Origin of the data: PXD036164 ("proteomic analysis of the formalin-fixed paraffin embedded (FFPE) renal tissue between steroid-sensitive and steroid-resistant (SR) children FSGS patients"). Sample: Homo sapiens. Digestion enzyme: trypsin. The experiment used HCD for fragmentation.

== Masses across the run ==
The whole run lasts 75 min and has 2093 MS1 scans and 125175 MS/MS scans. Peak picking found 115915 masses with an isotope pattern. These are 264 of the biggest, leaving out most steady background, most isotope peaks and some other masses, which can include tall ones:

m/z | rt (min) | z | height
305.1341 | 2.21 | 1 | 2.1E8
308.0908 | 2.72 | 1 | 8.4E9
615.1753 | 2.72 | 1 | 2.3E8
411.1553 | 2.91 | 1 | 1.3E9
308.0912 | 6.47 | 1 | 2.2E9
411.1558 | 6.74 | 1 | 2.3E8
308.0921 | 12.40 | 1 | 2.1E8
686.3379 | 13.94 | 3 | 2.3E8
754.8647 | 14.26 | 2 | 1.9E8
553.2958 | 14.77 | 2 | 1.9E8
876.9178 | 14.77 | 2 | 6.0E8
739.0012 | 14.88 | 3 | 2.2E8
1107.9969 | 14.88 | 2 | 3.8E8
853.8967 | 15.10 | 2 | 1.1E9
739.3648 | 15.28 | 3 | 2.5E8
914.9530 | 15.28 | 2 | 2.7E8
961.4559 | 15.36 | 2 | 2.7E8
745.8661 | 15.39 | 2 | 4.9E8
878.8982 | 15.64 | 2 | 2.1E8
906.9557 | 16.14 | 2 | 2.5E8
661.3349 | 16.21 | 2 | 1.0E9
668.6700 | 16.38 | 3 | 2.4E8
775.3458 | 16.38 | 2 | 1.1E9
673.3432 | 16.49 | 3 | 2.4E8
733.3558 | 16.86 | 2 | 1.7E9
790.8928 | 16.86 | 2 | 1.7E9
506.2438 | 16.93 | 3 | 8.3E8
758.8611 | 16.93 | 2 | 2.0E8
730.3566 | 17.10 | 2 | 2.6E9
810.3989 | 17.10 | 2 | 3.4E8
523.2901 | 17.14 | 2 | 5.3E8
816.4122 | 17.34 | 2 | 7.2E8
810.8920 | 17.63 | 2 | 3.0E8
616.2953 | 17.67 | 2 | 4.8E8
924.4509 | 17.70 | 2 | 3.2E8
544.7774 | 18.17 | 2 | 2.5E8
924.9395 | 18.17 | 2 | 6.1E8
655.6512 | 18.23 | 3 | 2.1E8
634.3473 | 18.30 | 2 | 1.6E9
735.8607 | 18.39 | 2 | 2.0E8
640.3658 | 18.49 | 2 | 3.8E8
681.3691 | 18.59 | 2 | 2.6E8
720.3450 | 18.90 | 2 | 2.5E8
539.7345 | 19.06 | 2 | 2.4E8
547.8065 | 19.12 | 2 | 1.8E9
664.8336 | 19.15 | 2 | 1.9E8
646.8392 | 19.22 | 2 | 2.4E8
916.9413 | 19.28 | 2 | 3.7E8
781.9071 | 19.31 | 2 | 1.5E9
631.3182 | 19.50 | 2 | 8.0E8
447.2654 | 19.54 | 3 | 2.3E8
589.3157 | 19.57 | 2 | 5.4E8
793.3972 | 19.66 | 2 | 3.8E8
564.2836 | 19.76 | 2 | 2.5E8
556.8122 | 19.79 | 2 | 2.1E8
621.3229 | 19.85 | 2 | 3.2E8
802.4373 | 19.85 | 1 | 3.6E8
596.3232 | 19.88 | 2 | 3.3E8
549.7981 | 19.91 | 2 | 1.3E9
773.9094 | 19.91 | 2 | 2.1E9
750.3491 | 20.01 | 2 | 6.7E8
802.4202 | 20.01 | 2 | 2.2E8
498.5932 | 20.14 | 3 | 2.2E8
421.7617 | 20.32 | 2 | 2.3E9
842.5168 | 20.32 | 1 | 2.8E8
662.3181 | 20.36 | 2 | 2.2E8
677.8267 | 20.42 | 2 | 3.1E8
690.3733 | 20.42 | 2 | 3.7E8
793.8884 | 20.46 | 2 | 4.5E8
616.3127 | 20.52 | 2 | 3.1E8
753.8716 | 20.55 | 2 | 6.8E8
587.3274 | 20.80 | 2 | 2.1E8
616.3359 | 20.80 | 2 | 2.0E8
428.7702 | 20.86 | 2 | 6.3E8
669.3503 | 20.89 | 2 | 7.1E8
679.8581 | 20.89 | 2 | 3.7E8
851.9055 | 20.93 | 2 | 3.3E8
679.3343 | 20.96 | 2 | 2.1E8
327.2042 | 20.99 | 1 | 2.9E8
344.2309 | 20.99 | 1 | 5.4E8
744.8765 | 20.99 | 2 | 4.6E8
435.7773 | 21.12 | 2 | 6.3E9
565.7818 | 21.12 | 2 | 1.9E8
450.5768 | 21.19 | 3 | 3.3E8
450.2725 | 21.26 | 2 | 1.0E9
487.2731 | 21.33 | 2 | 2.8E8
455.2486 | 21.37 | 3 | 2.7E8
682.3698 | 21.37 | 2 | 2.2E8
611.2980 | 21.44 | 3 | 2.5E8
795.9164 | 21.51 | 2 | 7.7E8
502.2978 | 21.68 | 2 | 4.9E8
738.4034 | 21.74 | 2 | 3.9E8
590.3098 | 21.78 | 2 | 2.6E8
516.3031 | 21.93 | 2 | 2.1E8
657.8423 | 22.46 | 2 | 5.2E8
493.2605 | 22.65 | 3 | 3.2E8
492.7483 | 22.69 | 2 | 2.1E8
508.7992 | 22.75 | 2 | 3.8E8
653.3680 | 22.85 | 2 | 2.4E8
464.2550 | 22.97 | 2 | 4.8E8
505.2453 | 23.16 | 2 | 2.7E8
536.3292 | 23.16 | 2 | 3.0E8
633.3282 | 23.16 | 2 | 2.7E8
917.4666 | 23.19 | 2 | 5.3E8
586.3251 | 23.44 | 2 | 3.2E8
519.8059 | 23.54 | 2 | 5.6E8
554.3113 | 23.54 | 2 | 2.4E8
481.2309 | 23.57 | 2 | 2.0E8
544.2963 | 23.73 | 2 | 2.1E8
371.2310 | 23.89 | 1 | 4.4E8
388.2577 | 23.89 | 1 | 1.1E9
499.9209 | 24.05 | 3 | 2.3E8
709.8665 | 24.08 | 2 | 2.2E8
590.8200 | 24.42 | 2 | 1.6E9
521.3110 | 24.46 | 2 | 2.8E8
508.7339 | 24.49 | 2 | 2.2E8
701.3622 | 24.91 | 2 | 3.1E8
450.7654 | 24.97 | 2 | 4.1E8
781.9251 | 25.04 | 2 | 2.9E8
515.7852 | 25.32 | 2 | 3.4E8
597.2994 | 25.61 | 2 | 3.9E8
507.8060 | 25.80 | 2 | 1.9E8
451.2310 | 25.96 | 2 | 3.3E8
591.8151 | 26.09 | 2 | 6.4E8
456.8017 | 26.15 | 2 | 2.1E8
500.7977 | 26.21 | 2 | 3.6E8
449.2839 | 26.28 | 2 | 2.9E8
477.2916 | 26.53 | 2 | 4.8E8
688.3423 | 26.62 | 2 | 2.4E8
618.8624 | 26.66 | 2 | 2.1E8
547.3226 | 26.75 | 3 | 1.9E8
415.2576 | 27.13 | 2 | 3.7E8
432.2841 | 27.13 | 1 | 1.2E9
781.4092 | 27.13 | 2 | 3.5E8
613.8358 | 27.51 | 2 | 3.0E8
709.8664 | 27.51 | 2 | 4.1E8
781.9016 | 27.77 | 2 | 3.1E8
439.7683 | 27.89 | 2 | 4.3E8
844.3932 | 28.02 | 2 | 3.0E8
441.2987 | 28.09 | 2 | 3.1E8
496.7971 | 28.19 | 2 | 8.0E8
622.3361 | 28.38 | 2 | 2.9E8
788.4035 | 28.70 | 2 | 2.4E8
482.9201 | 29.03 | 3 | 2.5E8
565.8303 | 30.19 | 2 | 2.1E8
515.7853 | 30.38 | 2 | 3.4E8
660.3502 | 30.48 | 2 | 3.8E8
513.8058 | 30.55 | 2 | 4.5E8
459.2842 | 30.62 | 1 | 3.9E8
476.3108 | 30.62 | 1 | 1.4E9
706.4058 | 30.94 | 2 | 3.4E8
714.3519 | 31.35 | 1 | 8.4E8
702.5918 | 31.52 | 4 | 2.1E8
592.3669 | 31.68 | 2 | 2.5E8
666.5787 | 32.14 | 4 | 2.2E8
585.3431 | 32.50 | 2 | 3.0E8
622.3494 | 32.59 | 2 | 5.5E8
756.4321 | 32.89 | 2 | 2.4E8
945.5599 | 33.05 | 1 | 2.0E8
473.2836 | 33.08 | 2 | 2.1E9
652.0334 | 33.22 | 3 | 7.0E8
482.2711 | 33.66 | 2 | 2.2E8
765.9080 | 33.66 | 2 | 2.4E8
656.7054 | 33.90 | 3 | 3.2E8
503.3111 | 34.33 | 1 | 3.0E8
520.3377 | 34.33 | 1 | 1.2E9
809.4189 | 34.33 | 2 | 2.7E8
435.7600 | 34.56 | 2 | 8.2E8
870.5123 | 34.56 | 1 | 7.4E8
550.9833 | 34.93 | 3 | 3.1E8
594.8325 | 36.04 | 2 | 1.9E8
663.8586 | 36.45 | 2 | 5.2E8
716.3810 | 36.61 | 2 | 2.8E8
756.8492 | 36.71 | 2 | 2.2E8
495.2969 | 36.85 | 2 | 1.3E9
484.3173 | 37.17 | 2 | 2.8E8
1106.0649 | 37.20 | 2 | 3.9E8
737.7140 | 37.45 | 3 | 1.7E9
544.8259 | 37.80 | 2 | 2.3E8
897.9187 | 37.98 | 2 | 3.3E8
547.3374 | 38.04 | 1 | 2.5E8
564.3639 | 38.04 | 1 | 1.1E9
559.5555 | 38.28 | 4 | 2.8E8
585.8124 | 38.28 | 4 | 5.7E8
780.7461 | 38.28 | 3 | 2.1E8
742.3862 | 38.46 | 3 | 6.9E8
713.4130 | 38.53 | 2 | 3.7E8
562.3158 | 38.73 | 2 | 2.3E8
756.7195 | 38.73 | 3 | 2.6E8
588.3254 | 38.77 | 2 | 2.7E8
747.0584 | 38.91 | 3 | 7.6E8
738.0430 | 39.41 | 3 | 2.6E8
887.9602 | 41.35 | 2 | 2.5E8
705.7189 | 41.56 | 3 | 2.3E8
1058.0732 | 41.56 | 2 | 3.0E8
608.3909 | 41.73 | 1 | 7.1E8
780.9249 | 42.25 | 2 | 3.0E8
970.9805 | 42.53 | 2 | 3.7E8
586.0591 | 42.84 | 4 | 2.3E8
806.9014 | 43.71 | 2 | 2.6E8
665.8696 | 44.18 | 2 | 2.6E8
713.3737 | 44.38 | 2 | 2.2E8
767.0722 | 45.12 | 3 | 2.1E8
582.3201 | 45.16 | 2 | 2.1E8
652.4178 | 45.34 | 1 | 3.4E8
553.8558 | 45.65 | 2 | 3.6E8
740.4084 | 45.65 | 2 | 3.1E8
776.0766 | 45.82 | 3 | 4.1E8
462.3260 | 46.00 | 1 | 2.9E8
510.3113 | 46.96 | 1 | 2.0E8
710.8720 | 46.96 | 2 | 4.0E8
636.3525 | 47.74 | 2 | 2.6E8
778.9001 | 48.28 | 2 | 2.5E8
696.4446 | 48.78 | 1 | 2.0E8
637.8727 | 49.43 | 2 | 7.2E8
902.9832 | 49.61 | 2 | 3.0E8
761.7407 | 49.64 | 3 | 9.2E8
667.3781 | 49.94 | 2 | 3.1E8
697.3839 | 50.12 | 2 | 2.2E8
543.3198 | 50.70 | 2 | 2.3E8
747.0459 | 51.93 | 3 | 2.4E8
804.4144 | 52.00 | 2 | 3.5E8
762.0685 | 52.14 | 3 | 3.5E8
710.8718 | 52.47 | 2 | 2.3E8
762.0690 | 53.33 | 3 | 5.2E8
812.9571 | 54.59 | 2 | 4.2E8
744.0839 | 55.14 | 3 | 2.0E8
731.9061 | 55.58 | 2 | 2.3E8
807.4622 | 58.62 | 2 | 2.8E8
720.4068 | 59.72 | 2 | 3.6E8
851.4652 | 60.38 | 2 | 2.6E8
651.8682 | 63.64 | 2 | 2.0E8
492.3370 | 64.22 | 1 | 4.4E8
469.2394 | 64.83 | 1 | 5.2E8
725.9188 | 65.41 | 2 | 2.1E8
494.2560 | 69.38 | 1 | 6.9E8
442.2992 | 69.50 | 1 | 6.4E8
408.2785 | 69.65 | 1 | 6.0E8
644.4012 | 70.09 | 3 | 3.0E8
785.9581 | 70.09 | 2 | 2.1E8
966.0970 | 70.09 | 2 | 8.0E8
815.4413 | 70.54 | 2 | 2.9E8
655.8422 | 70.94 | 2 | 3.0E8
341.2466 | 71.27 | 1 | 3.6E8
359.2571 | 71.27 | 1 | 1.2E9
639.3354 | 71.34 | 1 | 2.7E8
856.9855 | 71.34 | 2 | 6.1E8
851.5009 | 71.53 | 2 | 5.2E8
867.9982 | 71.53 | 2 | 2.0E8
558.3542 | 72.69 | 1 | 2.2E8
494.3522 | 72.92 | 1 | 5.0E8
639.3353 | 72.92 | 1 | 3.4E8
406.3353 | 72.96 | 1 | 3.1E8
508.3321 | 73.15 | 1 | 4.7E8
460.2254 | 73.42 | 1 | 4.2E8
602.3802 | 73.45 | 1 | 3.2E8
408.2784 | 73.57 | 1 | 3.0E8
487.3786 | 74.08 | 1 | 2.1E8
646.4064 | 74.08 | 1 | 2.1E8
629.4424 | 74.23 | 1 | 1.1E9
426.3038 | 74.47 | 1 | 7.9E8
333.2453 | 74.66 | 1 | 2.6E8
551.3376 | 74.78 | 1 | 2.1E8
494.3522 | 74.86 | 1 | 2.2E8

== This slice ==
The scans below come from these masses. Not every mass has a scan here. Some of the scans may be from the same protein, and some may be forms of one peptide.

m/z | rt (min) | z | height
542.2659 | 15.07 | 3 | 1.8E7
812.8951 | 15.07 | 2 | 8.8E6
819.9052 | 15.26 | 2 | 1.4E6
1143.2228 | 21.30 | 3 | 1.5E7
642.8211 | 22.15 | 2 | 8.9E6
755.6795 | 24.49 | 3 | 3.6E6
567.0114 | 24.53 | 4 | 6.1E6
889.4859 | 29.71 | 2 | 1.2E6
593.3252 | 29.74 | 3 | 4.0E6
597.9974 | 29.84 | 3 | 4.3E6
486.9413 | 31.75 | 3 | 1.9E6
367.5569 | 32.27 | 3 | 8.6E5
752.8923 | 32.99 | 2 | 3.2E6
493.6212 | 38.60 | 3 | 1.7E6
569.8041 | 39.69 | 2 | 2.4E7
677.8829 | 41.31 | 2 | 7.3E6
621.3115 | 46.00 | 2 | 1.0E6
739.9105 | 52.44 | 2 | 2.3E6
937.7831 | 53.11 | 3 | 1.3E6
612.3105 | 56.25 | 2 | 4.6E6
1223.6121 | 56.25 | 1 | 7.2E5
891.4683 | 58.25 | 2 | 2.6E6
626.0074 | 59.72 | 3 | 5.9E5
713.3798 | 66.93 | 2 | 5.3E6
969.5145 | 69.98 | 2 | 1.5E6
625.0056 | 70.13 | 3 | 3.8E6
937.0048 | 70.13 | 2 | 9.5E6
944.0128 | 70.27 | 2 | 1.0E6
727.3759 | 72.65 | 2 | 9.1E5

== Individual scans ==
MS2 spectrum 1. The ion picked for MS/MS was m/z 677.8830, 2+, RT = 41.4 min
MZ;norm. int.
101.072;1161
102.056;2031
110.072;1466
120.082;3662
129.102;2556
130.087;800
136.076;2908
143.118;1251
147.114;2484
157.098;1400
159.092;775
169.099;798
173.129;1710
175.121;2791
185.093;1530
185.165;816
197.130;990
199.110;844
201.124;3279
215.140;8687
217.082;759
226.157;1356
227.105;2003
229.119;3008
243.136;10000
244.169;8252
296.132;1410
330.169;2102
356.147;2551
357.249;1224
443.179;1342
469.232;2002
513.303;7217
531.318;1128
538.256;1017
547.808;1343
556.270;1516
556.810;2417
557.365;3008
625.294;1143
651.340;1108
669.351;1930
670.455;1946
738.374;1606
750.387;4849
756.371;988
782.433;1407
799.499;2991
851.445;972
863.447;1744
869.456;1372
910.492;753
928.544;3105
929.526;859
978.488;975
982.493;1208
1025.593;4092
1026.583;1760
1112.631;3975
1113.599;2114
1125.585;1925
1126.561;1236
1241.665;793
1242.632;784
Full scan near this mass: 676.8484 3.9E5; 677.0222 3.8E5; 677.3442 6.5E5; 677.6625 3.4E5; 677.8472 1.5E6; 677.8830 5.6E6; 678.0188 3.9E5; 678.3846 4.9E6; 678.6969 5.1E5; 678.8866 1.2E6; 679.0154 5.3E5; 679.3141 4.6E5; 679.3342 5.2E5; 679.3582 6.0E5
Interpreted peaks: 147.114: y1; 244.169: y2; 357.249: y3; 557.365: y5; 670.455: y6; 799.499: y7; 928.544: y8; 1025.593: y9; 513.303: y9++; 1112.631: y10; 556.810: y10++; 1241.665: y11; 243.136: b2; 330.169: b3; 556.270: b5; 129.102: y1-H2O; 130.087: y1-NH3; 226.157: y2-H2O; 547.808: y10-H2O++; 538.256: b5-H2O; 215.140: a2; 157.098: internal-SP-CO; 173.129: internal-IS-CO; 185.093: internal-SP; 199.110: internal-PE-CO; 201.124: internal-IS; 217.082: internal-ES; 227.105: internal-PE; 356.147: internal-PEE; 443.179: internal-ESPE; 469.232: internal-PEEI; 669.351: internal-PEEISL; 102.056: imm(E)
Plausible peptides:
1) IESPEEISLLPK | very strong

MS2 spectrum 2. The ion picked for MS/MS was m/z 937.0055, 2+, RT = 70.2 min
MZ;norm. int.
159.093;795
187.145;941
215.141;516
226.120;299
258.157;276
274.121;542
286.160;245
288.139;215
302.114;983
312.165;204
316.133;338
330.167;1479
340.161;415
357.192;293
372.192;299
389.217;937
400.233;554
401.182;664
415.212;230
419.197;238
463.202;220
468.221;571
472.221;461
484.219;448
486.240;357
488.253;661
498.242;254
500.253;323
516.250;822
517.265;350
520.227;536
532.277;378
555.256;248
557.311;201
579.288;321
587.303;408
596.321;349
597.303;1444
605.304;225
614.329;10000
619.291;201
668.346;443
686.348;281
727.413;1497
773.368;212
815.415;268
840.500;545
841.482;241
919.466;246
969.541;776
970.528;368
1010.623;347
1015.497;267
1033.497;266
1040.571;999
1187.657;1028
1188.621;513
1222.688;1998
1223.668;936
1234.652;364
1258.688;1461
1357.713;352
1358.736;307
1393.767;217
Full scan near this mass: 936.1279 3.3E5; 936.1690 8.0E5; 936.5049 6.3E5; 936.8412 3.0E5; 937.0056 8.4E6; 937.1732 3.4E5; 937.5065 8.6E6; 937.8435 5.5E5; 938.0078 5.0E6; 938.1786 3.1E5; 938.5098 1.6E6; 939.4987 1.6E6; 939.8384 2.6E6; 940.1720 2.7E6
Interpreted peaks: 389.217: y3; 517.265: y4; 614.329: y5; 727.413: y6; 840.500: y7; 969.541: y8; 1040.571: y9; 1187.657: y10; 1258.688: y11; 215.141: b2; 330.167: b3; 516.250: b4; 686.348: b6; 1033.497: b9; 372.192: y3-NH3; 500.253: y4-NH3; 498.242: b4-H2O; 597.303: b5-H2O; 668.346: b6-H2O; 815.415: b7-H2O; 1015.497: b9-H2O; 187.145: a2; 488.253: a4; 226.120: internal-PQ; 274.121: internal-DW-CO; 302.114: internal-DW; 340.161: internal-PQN; 357.192: internal-WVA; 401.182: internal-DWV; 419.197: internal-AFAE; 468.221: internal-PQNQ; 472.221: internal-DWVA; 159.093: imm(W)
Plausible peptides:
1) TIDWVAFAEIIPQNQK | very strong

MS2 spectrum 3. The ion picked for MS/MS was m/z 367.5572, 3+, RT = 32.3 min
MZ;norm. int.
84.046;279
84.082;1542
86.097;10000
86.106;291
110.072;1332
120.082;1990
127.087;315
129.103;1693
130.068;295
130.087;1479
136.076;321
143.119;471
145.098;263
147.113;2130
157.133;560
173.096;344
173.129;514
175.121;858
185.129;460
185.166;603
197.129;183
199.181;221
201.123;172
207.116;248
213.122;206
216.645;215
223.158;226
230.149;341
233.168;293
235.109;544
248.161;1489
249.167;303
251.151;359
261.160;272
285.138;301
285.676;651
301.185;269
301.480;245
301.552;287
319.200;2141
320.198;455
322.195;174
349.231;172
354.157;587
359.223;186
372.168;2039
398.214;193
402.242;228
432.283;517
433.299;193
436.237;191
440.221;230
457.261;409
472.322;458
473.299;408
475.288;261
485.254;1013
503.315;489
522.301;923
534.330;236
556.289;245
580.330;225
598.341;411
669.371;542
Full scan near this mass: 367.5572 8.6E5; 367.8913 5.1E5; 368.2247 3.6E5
Interpreted peaks: 147.113: y1; 248.161: y2; 319.200: y3; 432.283: y4; 216.645: y4++; 503.315: y5; 235.109: b2; 372.168: b3; 485.254: b4; 598.341: b5; 669.371: b6; 129.103: y1-H2O; 130.087: y1-NH3; 230.149: y2-H2O; 301.185: y3-H2O; 354.157: b3-H2O; 580.330: b5-H2O; 207.116: a2; 157.133: internal-LA-CO; 185.129: internal-LA; 223.158: internal-HI-CO; 251.151: internal-HI; 84.082: imm(K-NH3); 86.097: imm(L/I); 110.072: imm(H); 120.082: imm(F)
Plausible peptides:
1) SFHILAIATK | very strong

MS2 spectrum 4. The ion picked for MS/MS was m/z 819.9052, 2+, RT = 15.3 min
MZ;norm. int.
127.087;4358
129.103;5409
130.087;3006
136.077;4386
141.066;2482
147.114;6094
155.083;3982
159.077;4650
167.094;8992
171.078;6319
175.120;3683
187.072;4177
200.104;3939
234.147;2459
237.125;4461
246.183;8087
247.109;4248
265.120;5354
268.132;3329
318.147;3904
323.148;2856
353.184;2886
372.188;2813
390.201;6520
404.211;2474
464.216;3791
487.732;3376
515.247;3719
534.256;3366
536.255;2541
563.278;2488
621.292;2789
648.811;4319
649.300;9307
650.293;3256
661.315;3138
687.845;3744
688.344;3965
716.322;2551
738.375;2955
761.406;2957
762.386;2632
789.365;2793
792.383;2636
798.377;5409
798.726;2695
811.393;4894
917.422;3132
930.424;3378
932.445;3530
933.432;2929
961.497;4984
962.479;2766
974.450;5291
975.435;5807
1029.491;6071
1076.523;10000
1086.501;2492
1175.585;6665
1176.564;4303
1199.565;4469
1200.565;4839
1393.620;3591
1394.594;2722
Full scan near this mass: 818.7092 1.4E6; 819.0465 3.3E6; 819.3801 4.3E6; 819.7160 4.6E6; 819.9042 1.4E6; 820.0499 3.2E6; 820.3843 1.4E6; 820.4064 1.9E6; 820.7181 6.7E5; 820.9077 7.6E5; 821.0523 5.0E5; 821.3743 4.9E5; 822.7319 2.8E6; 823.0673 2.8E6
Interpreted peaks: 147.114: y1; 246.183: y2; 761.406: y6; 961.497: y8; 1076.523: y9; 1175.585: y10; 687.845: y12++; 738.375: y13++; 265.120: b2; 464.216: b4; 1393.620: b12; 129.103: y1-H2O; 130.087: y1-NH3; 247.109: b2-H2O; 318.147: b3-H2O; 237.125: a2; 811.393: prec-NH3++; 136.077: imm(Y); 688.344: y12++ iso1
Plausible peptides:
1) YTAQVDAEEK(+14.02)EDVK | weak
2) YTAQVDAEE(+14.02)KEDVK | very weak
3) YTAQVDAEEKE(+14.02)DVK | very weak
4) YTAQVDAEEKED(+14.02)VK | very weak
These differ only in where the modification sits.

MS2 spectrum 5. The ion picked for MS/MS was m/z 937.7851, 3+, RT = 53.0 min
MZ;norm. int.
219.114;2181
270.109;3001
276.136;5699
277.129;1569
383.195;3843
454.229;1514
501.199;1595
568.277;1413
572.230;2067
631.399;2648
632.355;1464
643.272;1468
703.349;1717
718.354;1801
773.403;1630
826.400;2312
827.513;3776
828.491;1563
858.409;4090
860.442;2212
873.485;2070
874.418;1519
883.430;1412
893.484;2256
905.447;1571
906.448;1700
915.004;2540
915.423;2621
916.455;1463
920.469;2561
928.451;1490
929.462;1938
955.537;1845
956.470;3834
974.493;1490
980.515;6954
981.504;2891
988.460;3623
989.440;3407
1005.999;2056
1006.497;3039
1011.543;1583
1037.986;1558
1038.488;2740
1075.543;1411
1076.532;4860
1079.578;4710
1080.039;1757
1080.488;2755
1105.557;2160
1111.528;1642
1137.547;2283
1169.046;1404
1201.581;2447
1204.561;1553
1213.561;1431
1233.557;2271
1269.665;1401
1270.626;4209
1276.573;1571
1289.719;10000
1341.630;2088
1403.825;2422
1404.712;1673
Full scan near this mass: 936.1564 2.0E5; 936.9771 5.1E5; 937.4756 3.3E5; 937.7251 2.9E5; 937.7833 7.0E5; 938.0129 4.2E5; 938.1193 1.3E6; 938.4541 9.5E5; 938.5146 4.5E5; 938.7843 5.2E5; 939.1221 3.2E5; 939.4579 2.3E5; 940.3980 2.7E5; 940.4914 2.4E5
Interpreted peaks: 773.403: y7; 860.442: y8; 1076.532: y10; 1213.561: y11; 1270.626: y12; 1341.630: y13; 858.409: y17++; 988.460: y19++; 1037.986: y20++; 1111.528: y21++; 1169.046: y22++; 1204.561: y23++; 219.114: b2; 276.136: b3; 826.400: y17-CH4SO++; 906.448: y18-NH3++; 1005.999: y20-CH4SO++; 1006.497: y20-CH4SO++ iso1; 1038.488: y20++ iso1
Plausible peptides:
1) AFGAGADFVM(+15.99)LGGM(+15.99)LAGHSESGGELIER | very strong

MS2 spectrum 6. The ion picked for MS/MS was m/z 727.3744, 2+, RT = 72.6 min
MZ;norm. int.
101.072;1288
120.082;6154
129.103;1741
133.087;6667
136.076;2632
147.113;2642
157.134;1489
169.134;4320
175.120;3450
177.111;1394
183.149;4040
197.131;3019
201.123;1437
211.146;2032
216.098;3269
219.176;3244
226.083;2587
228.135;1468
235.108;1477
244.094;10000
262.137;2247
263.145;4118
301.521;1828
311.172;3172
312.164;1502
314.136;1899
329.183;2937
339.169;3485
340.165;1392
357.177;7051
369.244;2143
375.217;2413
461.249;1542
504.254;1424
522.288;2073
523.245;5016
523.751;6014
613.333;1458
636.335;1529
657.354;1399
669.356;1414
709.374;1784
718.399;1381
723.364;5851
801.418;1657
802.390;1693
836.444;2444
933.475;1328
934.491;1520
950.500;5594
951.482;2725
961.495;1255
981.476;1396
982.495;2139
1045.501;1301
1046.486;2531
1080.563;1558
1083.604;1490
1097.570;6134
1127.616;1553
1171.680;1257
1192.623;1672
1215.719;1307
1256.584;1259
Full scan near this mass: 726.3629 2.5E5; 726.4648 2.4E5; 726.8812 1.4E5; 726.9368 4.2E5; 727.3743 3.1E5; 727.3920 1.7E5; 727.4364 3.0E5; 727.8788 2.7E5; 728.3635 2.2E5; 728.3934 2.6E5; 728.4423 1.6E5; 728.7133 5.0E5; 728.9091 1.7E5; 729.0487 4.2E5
Interpreted peaks: 147.113: y1; 262.137: y2; 375.217: y3; 522.288: y4; 636.335: y5; 723.364: y6; 836.444: y7; 950.500: y8; 1097.570: y9; 244.094: b2; 357.177: b3; 504.254: b4; 1192.623: b10; 129.103: y1-H2O; 933.475: y8-NH3; 226.083: b2-H2O; 339.169: b3-H2O; 216.098: a2; 329.183: a3; 201.123: internal-LS; 228.135: internal-NL; 120.082: imm(F)
Plausible peptides:
1) (+27.99)-NTLFNLSNFLDK | strong

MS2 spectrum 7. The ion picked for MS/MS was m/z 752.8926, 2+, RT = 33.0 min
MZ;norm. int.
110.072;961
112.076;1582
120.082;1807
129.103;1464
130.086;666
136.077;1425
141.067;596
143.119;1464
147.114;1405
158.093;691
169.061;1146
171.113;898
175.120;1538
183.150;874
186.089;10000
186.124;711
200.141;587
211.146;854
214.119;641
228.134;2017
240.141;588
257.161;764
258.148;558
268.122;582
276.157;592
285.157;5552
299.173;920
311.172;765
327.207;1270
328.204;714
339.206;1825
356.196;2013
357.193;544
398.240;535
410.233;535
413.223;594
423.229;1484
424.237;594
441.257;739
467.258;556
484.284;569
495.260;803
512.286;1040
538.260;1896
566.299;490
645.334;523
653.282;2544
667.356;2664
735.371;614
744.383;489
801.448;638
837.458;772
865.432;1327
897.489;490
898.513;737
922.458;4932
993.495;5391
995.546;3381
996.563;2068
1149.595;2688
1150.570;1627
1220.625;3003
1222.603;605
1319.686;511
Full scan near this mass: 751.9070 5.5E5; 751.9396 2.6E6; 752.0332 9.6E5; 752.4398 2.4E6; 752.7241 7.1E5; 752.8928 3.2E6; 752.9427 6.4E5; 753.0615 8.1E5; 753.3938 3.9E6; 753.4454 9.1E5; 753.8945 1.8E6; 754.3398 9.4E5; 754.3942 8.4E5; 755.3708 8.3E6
Interpreted peaks: 147.114: y1; 276.157: y2; 423.229: y3; 538.260: y4; 653.282: y5; 865.432: y7; 922.458: y8; 993.495: y9; 1149.595: y10; 1220.625: y11; 1319.686: y12; 186.089: b2; 285.157: b3; 356.196: b4; 512.286: b5; 129.103: y1-H2O; 130.086: y1-NH3; 258.148: y2-H2O; 169.061: b2-NH3; 495.260: b5-NH3; 566.299: b6-NH3; 158.093: a2; 257.161: a3; 744.383: prec-NH3++; 143.119: internal-VA-CO; 171.113: internal-VA; 186.124: internal-NV-CO; 200.141: internal-AK(+27.99)-CO; 214.119: internal-NV; 228.134: internal-AK(+27.99); 299.173: internal-AK(+27.99)A; 327.207: internal-VAK(+27.99); 398.240: internal-VAK(+27.99)A; 120.082: imm(F)
Plausible peptides:
1) ANVAK(+27.99)AGLVDDFEK | strong

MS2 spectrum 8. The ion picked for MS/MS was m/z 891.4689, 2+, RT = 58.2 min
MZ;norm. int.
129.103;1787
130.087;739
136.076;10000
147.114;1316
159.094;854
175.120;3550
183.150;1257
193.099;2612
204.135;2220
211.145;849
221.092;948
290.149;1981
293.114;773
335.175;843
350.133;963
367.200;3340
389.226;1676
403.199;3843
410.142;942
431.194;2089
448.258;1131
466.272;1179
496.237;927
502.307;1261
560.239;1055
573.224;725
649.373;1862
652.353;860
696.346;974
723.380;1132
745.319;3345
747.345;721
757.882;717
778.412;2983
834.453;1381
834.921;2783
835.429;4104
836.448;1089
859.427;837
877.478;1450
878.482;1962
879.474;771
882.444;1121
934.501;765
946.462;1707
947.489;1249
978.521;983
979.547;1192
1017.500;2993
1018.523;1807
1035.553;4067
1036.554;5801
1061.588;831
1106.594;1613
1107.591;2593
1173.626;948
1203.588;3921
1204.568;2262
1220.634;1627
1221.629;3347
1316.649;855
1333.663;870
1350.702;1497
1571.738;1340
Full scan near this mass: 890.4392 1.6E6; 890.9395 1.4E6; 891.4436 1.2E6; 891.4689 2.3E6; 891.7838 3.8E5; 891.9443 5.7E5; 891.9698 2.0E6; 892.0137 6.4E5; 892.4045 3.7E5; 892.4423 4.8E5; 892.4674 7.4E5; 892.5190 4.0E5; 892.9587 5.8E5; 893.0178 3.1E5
Interpreted peaks: 147.114: y1; 204.135: y2; 367.200: y3; 496.237: y4; 696.346: y6; 859.427: y7; 946.462: y8; 1017.500: y9; 1203.588: y10; 1316.649: y11; 757.882: y13++; 834.921: y15++; 211.145: b2; 466.272: b5; 129.103: y1-H2O; 130.087: y1-NH3; 448.258: b5-H2O; 183.150: a2; 882.444: prec-H2O++; 652.353: internal-PGPTLW; 136.076: imm(Y); 159.094: imm(W); 835.429: y15++ iso1
Plausible peptides:
1) LPGPTLWASYSLEYGK | very strong

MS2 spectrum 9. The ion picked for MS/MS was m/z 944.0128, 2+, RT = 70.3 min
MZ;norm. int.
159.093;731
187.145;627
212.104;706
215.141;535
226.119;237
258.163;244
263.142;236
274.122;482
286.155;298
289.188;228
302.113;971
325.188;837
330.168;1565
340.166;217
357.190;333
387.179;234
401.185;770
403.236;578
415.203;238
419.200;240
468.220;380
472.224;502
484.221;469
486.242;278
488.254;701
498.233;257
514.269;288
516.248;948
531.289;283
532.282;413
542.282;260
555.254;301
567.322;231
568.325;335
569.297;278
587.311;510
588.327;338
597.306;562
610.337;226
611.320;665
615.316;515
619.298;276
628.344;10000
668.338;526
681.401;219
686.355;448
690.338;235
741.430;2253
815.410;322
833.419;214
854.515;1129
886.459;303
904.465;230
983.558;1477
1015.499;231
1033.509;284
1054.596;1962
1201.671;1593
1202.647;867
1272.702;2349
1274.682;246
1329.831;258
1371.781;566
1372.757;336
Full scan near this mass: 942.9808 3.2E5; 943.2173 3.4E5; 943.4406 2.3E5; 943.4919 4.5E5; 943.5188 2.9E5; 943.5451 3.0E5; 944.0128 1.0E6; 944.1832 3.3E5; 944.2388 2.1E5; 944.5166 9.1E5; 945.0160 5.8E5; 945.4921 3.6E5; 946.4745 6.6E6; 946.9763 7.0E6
Interpreted peaks: no assignments
Plausible peptides: none found

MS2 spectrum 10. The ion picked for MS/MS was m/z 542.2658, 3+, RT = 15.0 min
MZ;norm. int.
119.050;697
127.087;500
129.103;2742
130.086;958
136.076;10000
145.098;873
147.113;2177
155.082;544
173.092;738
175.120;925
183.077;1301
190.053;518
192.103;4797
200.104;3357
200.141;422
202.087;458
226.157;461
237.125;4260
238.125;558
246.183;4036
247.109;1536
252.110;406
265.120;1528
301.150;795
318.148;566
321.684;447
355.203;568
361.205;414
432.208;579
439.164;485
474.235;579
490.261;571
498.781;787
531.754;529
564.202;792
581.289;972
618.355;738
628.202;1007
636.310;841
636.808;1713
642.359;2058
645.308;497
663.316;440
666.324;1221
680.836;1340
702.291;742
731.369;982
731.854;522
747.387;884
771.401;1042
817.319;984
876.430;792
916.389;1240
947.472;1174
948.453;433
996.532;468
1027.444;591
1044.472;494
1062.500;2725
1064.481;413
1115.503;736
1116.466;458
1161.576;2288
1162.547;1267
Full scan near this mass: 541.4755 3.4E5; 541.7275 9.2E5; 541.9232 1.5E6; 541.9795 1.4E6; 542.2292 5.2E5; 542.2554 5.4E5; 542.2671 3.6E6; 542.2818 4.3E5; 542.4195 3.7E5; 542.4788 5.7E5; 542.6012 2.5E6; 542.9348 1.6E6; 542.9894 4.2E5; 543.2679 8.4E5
Interpreted peaks: 147.113: y1; 246.183: y2; 361.205: y3; 618.355: y5; 747.387: y6; 876.430: y7; 947.472: y8; 474.235: y8++; 1062.500: y9; 531.754: y9++; 1161.576: y10; 581.289: y10++; 645.308: y11++; 680.836: y12++; 731.369: y13++; 265.120: b2; 129.103: y1-H2O; 130.086: y1-NH3; 1044.472: y9-H2O; 636.310: y11-H2O++; 636.808: y11-NH3++; 247.109: b2-H2O; 318.148: b3-H2O; 237.125: a2; 145.098: internal-TA-CO; 155.082: internal-TA-H2O; 173.092: internal-TA; 200.104: internal-AQ; 301.150: internal-TAQ; 136.076: imm(Y)
Plausible peptides:
1) YTAQVDAEEKEDVK | very strong

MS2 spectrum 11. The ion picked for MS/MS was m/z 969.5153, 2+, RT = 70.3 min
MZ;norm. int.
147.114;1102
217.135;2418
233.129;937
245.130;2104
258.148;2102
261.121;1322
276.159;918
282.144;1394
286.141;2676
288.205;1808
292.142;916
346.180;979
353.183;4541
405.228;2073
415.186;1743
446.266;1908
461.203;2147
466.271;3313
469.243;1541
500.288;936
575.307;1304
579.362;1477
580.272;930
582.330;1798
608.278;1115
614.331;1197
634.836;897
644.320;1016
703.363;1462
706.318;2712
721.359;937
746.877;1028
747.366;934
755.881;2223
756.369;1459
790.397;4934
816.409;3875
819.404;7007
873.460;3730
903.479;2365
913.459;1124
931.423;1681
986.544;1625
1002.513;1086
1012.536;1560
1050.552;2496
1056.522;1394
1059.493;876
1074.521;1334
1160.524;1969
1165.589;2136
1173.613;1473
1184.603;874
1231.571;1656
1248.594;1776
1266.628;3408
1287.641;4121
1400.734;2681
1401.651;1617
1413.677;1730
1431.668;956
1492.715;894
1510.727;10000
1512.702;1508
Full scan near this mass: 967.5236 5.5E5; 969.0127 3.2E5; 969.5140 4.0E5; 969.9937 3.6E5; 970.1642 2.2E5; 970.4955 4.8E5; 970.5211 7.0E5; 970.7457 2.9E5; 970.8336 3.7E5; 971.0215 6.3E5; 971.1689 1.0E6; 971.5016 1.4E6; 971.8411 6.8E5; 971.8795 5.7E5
Interpreted peaks: 147.114: y1; 276.159: y2; 446.266: y4; 575.307: y5; 703.363: y6; 790.397: y7; 903.479: y8; 1050.552: y9; 1165.589: y10; 1266.628: y11; 1413.677: y12; 1510.727: y13; 755.881: y13++; 1492.715: b13; 258.148: y2-H2O; 1248.594: y11-H2O; 746.877: y13-H2O++; 747.366: y13-NH3++; 346.180: internal-PFT; 461.203: internal-PFTD; 608.278: internal-PFTDF; 721.359: internal-PFTDFL
Plausible peptides:
1) TVNIPFTDFLSQEGLEK | strong

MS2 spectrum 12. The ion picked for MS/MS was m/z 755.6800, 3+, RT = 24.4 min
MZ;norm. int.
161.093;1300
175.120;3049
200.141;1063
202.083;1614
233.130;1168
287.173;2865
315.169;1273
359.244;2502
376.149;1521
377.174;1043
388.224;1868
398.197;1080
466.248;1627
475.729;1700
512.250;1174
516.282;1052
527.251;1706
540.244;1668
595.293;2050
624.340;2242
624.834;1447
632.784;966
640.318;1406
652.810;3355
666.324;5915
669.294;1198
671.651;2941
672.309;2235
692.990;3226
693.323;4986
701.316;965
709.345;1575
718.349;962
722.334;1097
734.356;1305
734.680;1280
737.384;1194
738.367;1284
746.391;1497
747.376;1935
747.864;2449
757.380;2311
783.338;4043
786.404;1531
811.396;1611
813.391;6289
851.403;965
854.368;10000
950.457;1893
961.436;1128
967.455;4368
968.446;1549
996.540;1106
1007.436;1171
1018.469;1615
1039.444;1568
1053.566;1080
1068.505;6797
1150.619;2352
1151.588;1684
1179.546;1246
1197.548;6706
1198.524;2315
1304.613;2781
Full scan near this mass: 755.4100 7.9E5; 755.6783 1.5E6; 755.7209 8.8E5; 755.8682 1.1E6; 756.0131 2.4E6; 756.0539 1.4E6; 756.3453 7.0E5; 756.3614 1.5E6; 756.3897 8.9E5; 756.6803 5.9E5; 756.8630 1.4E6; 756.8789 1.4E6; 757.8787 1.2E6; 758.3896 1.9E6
Interpreted peaks: 175.120: y1; 466.248: y4; 595.293: y5; 666.324: y6; 813.391: y7; 950.457: y8; 475.729: y8++; 540.244: y9++; 1304.613: y12; 652.810: y12++; 709.345: y13++; 851.403: y15++; 398.197: y7-H2O++; 161.093: a2
Plausible peptides:
1) TSPYDHM(+15.99)LPGAEHFAEYAGR | very strong
Probably co-isolated: SGGIETIANEYSDR (2+, m/z 756.36): 202.083: b3; 315.169: b4; 783.338: y6; 854.368: y7; 967.455: y8; 1068.505: y9; 1197.548: y10

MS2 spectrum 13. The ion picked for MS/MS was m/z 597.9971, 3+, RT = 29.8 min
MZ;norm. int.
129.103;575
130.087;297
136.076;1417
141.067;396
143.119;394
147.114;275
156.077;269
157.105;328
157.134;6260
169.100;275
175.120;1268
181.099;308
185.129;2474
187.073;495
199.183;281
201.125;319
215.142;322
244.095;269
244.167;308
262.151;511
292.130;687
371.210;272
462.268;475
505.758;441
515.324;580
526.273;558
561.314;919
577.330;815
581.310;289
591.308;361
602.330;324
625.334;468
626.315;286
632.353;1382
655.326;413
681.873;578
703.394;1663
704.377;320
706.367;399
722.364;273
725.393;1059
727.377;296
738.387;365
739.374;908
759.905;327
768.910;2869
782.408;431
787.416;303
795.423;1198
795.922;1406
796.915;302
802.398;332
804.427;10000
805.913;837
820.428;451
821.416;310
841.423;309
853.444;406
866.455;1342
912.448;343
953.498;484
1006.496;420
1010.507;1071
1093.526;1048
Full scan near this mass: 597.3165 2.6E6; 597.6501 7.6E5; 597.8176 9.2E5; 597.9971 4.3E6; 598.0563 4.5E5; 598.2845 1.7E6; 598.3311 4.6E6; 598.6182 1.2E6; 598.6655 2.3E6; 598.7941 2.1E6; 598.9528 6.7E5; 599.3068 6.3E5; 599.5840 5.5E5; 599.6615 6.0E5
Interpreted peaks: 175.120: y1; 262.151: y2; 577.330: y5; 706.367: y6; 820.428: y7; 1006.496: y8; 1093.526: y9; 625.334: y10++; 681.873: y11++; 725.393: y12++; 768.910: y13++; 804.427: y14++; 185.129: b2; 802.398: y7-H2O; 759.905: y13-H2O++; 795.423: y14-H2O++; 795.922: y14-NH3++; 157.134: a2; 201.125: internal-SL; 215.142: internal-TL; 244.095: internal-NE; 244.167: internal-K(+28.03)S
Plausible peptides:
1) AIASSLK(+28.03)SWNETLTSR | strong

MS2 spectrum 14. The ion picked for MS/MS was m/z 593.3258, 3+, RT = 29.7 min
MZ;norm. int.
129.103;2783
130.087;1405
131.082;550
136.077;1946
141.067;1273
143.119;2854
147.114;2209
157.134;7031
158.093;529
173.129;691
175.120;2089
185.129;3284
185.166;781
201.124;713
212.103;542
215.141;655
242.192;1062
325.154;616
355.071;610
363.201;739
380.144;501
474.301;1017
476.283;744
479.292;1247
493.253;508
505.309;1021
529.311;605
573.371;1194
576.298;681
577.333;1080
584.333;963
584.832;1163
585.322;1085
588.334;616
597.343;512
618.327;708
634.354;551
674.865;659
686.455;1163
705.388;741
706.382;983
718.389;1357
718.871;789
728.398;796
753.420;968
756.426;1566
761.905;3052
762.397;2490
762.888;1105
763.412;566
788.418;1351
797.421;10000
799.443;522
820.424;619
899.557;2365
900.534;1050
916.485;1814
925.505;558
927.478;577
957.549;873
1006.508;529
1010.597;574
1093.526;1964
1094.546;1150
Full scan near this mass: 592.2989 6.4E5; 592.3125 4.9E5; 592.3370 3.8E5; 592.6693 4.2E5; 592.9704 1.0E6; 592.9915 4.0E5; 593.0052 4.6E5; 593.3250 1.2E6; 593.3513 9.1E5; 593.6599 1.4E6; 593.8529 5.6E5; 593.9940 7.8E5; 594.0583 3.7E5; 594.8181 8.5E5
Against scan 13, the neutral mass is about 14.01 Da lighter. The peaks in common include that scan's b2, y1, y5, y6, y7, y8 and y9. Shifted by that mass, divided by the ion's charge: scan 13's y10++ to 618.327, y11++ to 674.865, y12++ to 718.389, y13++ to 761.905, y14++ to 797.421.
Interpreted peaks: 175.120: y1; 363.201: y3; 476.283: y4; 577.333: y5; 706.382: y6; 820.424: y7; 1006.508: y8; 1093.526: y9; 618.327: y10++; 674.865: y11++; 718.389: y12++; 761.905: y13++; 797.421: y14++; 185.129: b2; 158.093: y1-NH3; 788.418: y14-H2O++; 157.134: a2; 173.129: internal-SL-CO; 201.124: internal-SL; 215.141: internal-TL
Plausible peptides:
1) AIASSLK(+14.02)SWNETLTSR | strong

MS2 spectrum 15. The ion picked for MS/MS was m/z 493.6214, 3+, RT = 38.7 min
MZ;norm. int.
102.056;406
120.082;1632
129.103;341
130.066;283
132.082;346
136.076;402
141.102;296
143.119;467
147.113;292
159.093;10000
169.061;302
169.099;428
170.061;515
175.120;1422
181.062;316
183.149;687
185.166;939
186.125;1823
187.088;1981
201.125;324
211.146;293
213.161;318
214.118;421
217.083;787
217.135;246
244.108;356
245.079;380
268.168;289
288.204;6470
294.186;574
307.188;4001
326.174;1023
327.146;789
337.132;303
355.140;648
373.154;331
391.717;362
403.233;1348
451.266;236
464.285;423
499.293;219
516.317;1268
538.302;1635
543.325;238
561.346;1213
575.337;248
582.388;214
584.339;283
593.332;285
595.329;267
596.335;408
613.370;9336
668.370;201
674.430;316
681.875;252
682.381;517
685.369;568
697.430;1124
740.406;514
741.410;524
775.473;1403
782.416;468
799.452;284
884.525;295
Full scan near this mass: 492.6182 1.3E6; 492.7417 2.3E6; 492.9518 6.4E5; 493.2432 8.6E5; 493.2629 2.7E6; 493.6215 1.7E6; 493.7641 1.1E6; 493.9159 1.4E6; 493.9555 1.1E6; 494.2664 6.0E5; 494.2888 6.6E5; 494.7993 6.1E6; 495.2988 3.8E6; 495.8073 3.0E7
Interpreted peaks: 175.120: y1; 451.266: y3; 538.302: y4; 685.369: y5; 782.416: y6; 391.717: y6++; 582.388: b5; 697.430: b6; 120.082: imm(F); 136.076: imm(Y)
Plausible peptides:
1) LAK(+28.03)LQDPFSLYR | very weak

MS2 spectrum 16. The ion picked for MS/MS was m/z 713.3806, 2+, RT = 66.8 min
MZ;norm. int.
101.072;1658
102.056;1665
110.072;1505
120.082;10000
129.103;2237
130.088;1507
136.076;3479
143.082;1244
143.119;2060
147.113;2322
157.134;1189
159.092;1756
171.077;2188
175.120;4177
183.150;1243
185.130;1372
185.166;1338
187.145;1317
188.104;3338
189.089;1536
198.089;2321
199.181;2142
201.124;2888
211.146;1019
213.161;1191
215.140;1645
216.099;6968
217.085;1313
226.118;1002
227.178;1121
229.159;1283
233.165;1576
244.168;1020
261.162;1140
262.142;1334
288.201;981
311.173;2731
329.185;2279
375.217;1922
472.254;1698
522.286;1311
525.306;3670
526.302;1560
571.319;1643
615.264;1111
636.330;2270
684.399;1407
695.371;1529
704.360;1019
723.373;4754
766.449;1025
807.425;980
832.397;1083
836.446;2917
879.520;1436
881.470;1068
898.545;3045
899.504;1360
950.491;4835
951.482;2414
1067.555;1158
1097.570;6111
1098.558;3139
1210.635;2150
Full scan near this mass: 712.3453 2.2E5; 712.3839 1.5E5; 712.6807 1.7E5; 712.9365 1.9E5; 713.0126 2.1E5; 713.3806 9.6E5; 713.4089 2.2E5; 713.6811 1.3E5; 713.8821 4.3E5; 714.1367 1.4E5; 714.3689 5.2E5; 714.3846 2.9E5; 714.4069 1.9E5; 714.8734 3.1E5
Relative to scan 6, the neutral mass is about 27.99 Da lighter. Shared peaks include scan 6's y2, y3, y4, y5, y6, y7, y8 and y9. Moved by the same mass: that scan's b3 to 329.185.
Interpreted peaks: 147.113: y1; 262.142: y2; 375.217: y3; 522.286: y4; 636.330: y5; 723.373: y6; 836.446: y7; 950.491: y8; 1097.570: y9; 1210.635: y10; 216.099: b2; 329.185: b3; 129.103: y1-H2O; 130.088: y1-NH3; 198.089: b2-H2O; 311.173: b3-H2O; 188.104: a2; 704.360: prec-H2O++; 187.145: internal-TL-CO; 201.124: internal-LS; 215.140: internal-TL; 233.165: internal-LF-CO; 261.162: internal-LF; 120.082: imm(F)
Plausible peptides:
1) NTLFNLSNFLDK | very strong

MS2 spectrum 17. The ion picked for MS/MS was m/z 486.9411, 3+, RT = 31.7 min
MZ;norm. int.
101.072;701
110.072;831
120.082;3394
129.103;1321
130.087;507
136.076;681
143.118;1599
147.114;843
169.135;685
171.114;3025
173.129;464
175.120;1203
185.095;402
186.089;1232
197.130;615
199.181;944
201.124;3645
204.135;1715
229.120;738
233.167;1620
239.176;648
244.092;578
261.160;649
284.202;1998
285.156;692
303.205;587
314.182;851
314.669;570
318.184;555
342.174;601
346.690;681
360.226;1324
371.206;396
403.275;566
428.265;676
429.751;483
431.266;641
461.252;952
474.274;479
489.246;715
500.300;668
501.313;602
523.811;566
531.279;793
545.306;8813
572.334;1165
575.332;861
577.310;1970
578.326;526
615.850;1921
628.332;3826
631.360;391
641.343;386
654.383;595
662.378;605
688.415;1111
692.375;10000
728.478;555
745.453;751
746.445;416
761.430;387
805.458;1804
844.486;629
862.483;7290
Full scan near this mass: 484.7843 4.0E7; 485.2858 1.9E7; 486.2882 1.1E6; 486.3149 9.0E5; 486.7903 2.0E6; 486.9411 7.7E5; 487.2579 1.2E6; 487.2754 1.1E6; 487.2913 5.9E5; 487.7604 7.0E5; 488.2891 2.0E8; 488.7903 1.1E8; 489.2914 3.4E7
Interpreted peaks: 175.120: y1; 577.310: y5; 474.274: y8++; 523.811: y9++; 572.334: y10++; 615.850: y11++; 229.120: b2; 201.124: a2; 120.082: imm(F)
Plausible peptides:
1) DISPVLK(+14.02)DPASFR | weak
2) DISPVLKD(+14.02)PASFR | very weak
These differ only in where the modification sits.

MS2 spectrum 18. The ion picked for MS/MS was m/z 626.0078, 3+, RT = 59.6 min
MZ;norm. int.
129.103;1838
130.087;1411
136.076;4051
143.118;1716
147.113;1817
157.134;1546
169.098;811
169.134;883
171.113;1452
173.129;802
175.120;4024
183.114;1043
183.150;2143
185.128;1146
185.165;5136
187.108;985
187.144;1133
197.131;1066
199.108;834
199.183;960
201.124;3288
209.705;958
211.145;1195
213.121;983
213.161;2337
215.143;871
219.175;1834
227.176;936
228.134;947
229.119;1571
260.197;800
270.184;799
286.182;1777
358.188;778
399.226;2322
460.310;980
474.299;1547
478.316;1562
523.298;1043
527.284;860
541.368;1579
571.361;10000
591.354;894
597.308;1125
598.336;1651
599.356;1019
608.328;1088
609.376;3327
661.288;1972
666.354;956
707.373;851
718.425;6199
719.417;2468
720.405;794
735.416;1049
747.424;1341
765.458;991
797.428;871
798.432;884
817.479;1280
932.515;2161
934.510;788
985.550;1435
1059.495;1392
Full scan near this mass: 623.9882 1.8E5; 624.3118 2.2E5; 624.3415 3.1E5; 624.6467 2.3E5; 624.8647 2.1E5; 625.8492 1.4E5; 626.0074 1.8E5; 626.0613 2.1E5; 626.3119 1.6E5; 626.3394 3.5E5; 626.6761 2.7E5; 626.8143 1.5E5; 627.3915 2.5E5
Interpreted peaks: 175.120: y1; 474.299: y4; 571.361: y5; 286.182: y5++; 718.425: y6; 817.479: y7; 932.515: y8; 213.161: b2; 270.184: b3; 399.226: b4; 797.428: b8; 1059.495: b10; 666.354: b7-H2O; 185.165: a2; 661.288: internal-PTSLM(+15.99)D; 798.432: b8 iso1
Plausible peptides:
1) VIGEPTSLM(+15.99)DVFPTVVR | very strong

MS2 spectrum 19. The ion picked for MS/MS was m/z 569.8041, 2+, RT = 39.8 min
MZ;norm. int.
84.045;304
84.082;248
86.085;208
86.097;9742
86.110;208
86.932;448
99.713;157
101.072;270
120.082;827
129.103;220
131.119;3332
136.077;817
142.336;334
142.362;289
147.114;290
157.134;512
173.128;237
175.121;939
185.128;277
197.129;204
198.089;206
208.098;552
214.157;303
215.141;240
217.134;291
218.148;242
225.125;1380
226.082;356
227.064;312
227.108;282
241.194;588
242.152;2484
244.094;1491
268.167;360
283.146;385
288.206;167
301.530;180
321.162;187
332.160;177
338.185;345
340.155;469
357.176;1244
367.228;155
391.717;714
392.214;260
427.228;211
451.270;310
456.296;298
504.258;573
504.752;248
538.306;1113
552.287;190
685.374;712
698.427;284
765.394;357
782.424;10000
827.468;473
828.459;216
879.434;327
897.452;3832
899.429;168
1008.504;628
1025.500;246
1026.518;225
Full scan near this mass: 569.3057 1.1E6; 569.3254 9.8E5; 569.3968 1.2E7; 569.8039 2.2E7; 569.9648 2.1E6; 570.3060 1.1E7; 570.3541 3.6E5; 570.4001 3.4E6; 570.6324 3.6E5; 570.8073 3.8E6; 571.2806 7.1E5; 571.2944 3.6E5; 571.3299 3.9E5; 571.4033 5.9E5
Interpreted peaks: 175.121: y1; 338.185: y2; 451.270: y3; 538.306: y4; 685.374: y5; 782.424: y6; 391.717: y6++; 897.452: y7; 1025.500: y8; 242.152: b2; 357.176: b3; 321.162: y2-NH3; 765.394: y6-NH3; 879.434: y7-H2O; 1008.504: y8-NH3; 504.258: y8-H2O++; 504.752: y8-NH3++; 225.125: b2-NH3; 340.155: b3-NH3; 214.157: a2; 244.094: internal-QD; 84.045: imm(Q-NH3); 86.097: imm(L/I); 101.072: imm(Q); 120.082: imm(F); 136.077: imm(Y)
Plausible peptides:
1) LQDPFSLYR | very strong

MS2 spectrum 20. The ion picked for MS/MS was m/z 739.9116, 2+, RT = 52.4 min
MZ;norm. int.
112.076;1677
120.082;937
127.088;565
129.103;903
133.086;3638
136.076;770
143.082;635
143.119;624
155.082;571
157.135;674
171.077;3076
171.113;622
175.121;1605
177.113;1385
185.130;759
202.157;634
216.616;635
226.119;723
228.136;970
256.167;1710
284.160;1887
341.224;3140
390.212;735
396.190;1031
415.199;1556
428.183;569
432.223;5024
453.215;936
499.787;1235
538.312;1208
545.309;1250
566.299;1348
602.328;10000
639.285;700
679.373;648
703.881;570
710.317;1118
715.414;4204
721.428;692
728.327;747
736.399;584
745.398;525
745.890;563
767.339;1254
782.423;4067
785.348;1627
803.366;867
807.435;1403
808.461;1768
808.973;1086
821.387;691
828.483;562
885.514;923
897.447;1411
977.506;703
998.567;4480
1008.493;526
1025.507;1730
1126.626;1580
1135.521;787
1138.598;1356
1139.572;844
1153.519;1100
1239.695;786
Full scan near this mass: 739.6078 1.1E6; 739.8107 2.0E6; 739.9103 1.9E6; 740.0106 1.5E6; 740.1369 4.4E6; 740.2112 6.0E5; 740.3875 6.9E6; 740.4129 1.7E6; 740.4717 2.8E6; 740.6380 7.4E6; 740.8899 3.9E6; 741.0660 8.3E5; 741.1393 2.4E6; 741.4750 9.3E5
Against scan 19, the neutral mass is about 340.22 Da heavier. Shared peaks include that scan's y1, y4, y6, y7 and y8.
Interpreted peaks: 175.121: y1; 538.312: y4; 782.423: y6; 897.447: y7; 1025.507: y8; 1138.598: y9; 185.130: b2; 341.224: b3; 1008.493: y8-NH3; 679.373: b6-H2O; 157.135: a2; 120.082: imm(F); 136.076: imm(Y)
Plausible peptides:
1) LAK(+27.99)LQDPFSLYR | strong

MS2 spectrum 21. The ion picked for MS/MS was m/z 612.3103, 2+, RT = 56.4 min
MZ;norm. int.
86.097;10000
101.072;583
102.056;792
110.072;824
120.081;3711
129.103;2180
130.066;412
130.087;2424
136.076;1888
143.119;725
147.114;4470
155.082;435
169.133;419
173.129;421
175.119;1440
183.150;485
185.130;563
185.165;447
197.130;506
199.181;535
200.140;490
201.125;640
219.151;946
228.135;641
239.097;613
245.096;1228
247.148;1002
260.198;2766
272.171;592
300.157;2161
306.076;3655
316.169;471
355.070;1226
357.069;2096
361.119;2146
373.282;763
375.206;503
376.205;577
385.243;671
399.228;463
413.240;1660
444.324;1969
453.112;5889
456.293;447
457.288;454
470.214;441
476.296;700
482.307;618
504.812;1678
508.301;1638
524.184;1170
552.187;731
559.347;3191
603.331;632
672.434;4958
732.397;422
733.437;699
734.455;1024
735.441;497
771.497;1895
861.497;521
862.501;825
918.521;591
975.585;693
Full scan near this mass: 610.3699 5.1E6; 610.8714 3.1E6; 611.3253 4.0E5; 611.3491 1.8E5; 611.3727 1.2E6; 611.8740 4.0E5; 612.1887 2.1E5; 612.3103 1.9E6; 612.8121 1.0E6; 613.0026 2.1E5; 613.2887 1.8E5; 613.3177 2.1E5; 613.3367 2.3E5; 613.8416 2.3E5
Interpreted peaks: 147.114: y1; 260.198: y2; 373.282: y3; 444.324: y4; 559.347: y5; 672.434: y6; 771.497: y7; 918.521: y8; 508.301: y9++; 306.076: b3; 453.112: b4; 552.187: b5; 129.103: y1-H2O; 130.087: y1-NH3; 476.296: y9-CH4SO++; 524.184: a5; 155.082: internal-GP; 185.130: internal-AL; 245.096: internal-PM(+15.99); 300.157: internal-LDA; 399.228: internal-VLDA; 413.240: internal-LDAL; 86.097: imm(L/I)
Plausible peptides:
1) C(+47.98)GPM(+15.99)VLDALIK | strong

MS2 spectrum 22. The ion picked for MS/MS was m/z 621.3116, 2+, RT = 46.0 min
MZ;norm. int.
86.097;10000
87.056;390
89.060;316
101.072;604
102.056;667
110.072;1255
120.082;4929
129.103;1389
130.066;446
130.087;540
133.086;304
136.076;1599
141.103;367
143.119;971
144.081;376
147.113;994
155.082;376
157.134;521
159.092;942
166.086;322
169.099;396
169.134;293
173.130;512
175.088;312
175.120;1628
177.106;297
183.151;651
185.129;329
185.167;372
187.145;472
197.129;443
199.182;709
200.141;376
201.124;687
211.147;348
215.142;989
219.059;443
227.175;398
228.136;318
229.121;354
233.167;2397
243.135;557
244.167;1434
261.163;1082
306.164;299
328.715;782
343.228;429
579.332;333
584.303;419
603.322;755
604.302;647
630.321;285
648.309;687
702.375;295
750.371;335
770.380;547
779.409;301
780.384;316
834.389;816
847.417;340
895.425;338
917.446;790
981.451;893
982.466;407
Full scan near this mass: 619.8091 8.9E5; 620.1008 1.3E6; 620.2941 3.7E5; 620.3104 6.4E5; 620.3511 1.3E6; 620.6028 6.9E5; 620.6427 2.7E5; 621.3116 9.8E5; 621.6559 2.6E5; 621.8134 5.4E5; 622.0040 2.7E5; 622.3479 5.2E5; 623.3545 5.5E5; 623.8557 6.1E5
Interpreted peaks: 147.113: y1; 244.167: y2; 648.309: y5; 834.389: y6; 981.451: y7; 261.163: b2; 129.103: y1-H2O; 130.087: y1-NH3; 233.167: a2; 86.097: imm(L/I); 101.072: imm(Q); 102.056: imm(E); 120.082: imm(F); 159.092: imm(W)
Plausible peptides:
1) LFFWM(+15.99)QEPK | very strong

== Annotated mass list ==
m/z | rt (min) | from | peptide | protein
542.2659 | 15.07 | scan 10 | YTAQVDAEEKEDVK | ATP5PD
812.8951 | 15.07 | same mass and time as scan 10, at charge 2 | YTAQVDAEEKEDVK | ATP5PD
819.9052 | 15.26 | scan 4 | YTAQVDAEEK(+14.02)EDVK (site uncertain) | ATP5PD
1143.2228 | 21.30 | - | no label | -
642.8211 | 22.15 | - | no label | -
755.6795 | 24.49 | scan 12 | TSPYDHM(+15.99)LPGAEHFAEYAGR | MPST
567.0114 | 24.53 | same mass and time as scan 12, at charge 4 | TSPYDHM(+15.99)LPGAEHFAEYAGR | MPST
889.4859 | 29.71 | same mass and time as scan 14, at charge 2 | AIASSLK(+14.02)SWNETLTSR | ATP5PD
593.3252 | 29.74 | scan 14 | AIASSLK(+14.02)SWNETLTSR | ATP5PD
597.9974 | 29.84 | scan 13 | AIASSLK(+28.03)SWNETLTSR | ATP5PD
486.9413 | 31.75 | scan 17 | DISPVLK(+14.02)DPASFR (uncertain) | APRT, if the peptide is right
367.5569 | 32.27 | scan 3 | SFHILAIATK | SEH1L
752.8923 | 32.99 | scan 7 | ANVAK(+27.99)AGLVDDFEK | ATP5PD
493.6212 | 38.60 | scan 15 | LAK(+28.03)LQDPFSLYR (only a guess) | SDHB, if the peptide is right
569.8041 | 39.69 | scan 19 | LQDPFSLYR | SDHB
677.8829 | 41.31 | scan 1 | IESPEEISLLPK | MTHFS
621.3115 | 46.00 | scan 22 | LFFWM(+15.99)QEPK | ADRM1
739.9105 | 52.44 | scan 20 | LAK(+27.99)LQDPFSLYR | SDHB
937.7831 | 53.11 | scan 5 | AFGAGADFVM(+15.99)LGGM(+15.99)LAGHSESGGELIER | GMPR2
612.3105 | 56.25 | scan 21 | C(+47.98)GPM(+15.99)VLDALIK | SDHB
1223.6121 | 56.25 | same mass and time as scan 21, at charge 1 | C(+47.98)GPM(+15.99)VLDALIK | SDHB
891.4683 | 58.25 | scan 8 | LPGPTLWASYSLEYGK | APRT
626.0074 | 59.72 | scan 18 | VIGEPTSLM(+15.99)DVFPTVVR | ARSL
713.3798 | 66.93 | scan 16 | NTLFNLSNFLDK | PICALM (or a close relative)
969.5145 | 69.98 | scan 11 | TVNIPFTDFLSQEGLEK | MPST
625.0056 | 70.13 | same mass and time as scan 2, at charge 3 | TIDWVAFAEIIPQNQK | ATP5PD
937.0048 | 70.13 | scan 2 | TIDWVAFAEIIPQNQK | ATP5PD
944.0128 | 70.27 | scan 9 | no label | -
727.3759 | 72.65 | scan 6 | (+27.99)-NTLFNLSNFLDK | PICALM (or a close relative)

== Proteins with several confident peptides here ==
- Scans 2, 4, 7, 10, 13 and 14: 4 peptides of ATP synthase peripheral stalk subunit d, mitochondrial (ATP5PD, O75947). These scans cover residues 10-41, 59-72 and 86-99 of its 161 residues.
- Scans 11 and 12: 2 peptides of 3-mercaptopyruvate sulfurtransferase (MPST, P25325). These scans cover residues 69-88 and 208-224 of its 297 residues.
- Scans 19, 20 and 21: 3 peptides of Succinate dehydrogenase [ubiquinone] iron-sulfur subunit, mitochondrial (SDHB, P21912). These scans cover residues 68-78 and 231-242 of its 280 residues. Scan 15 may belong here too.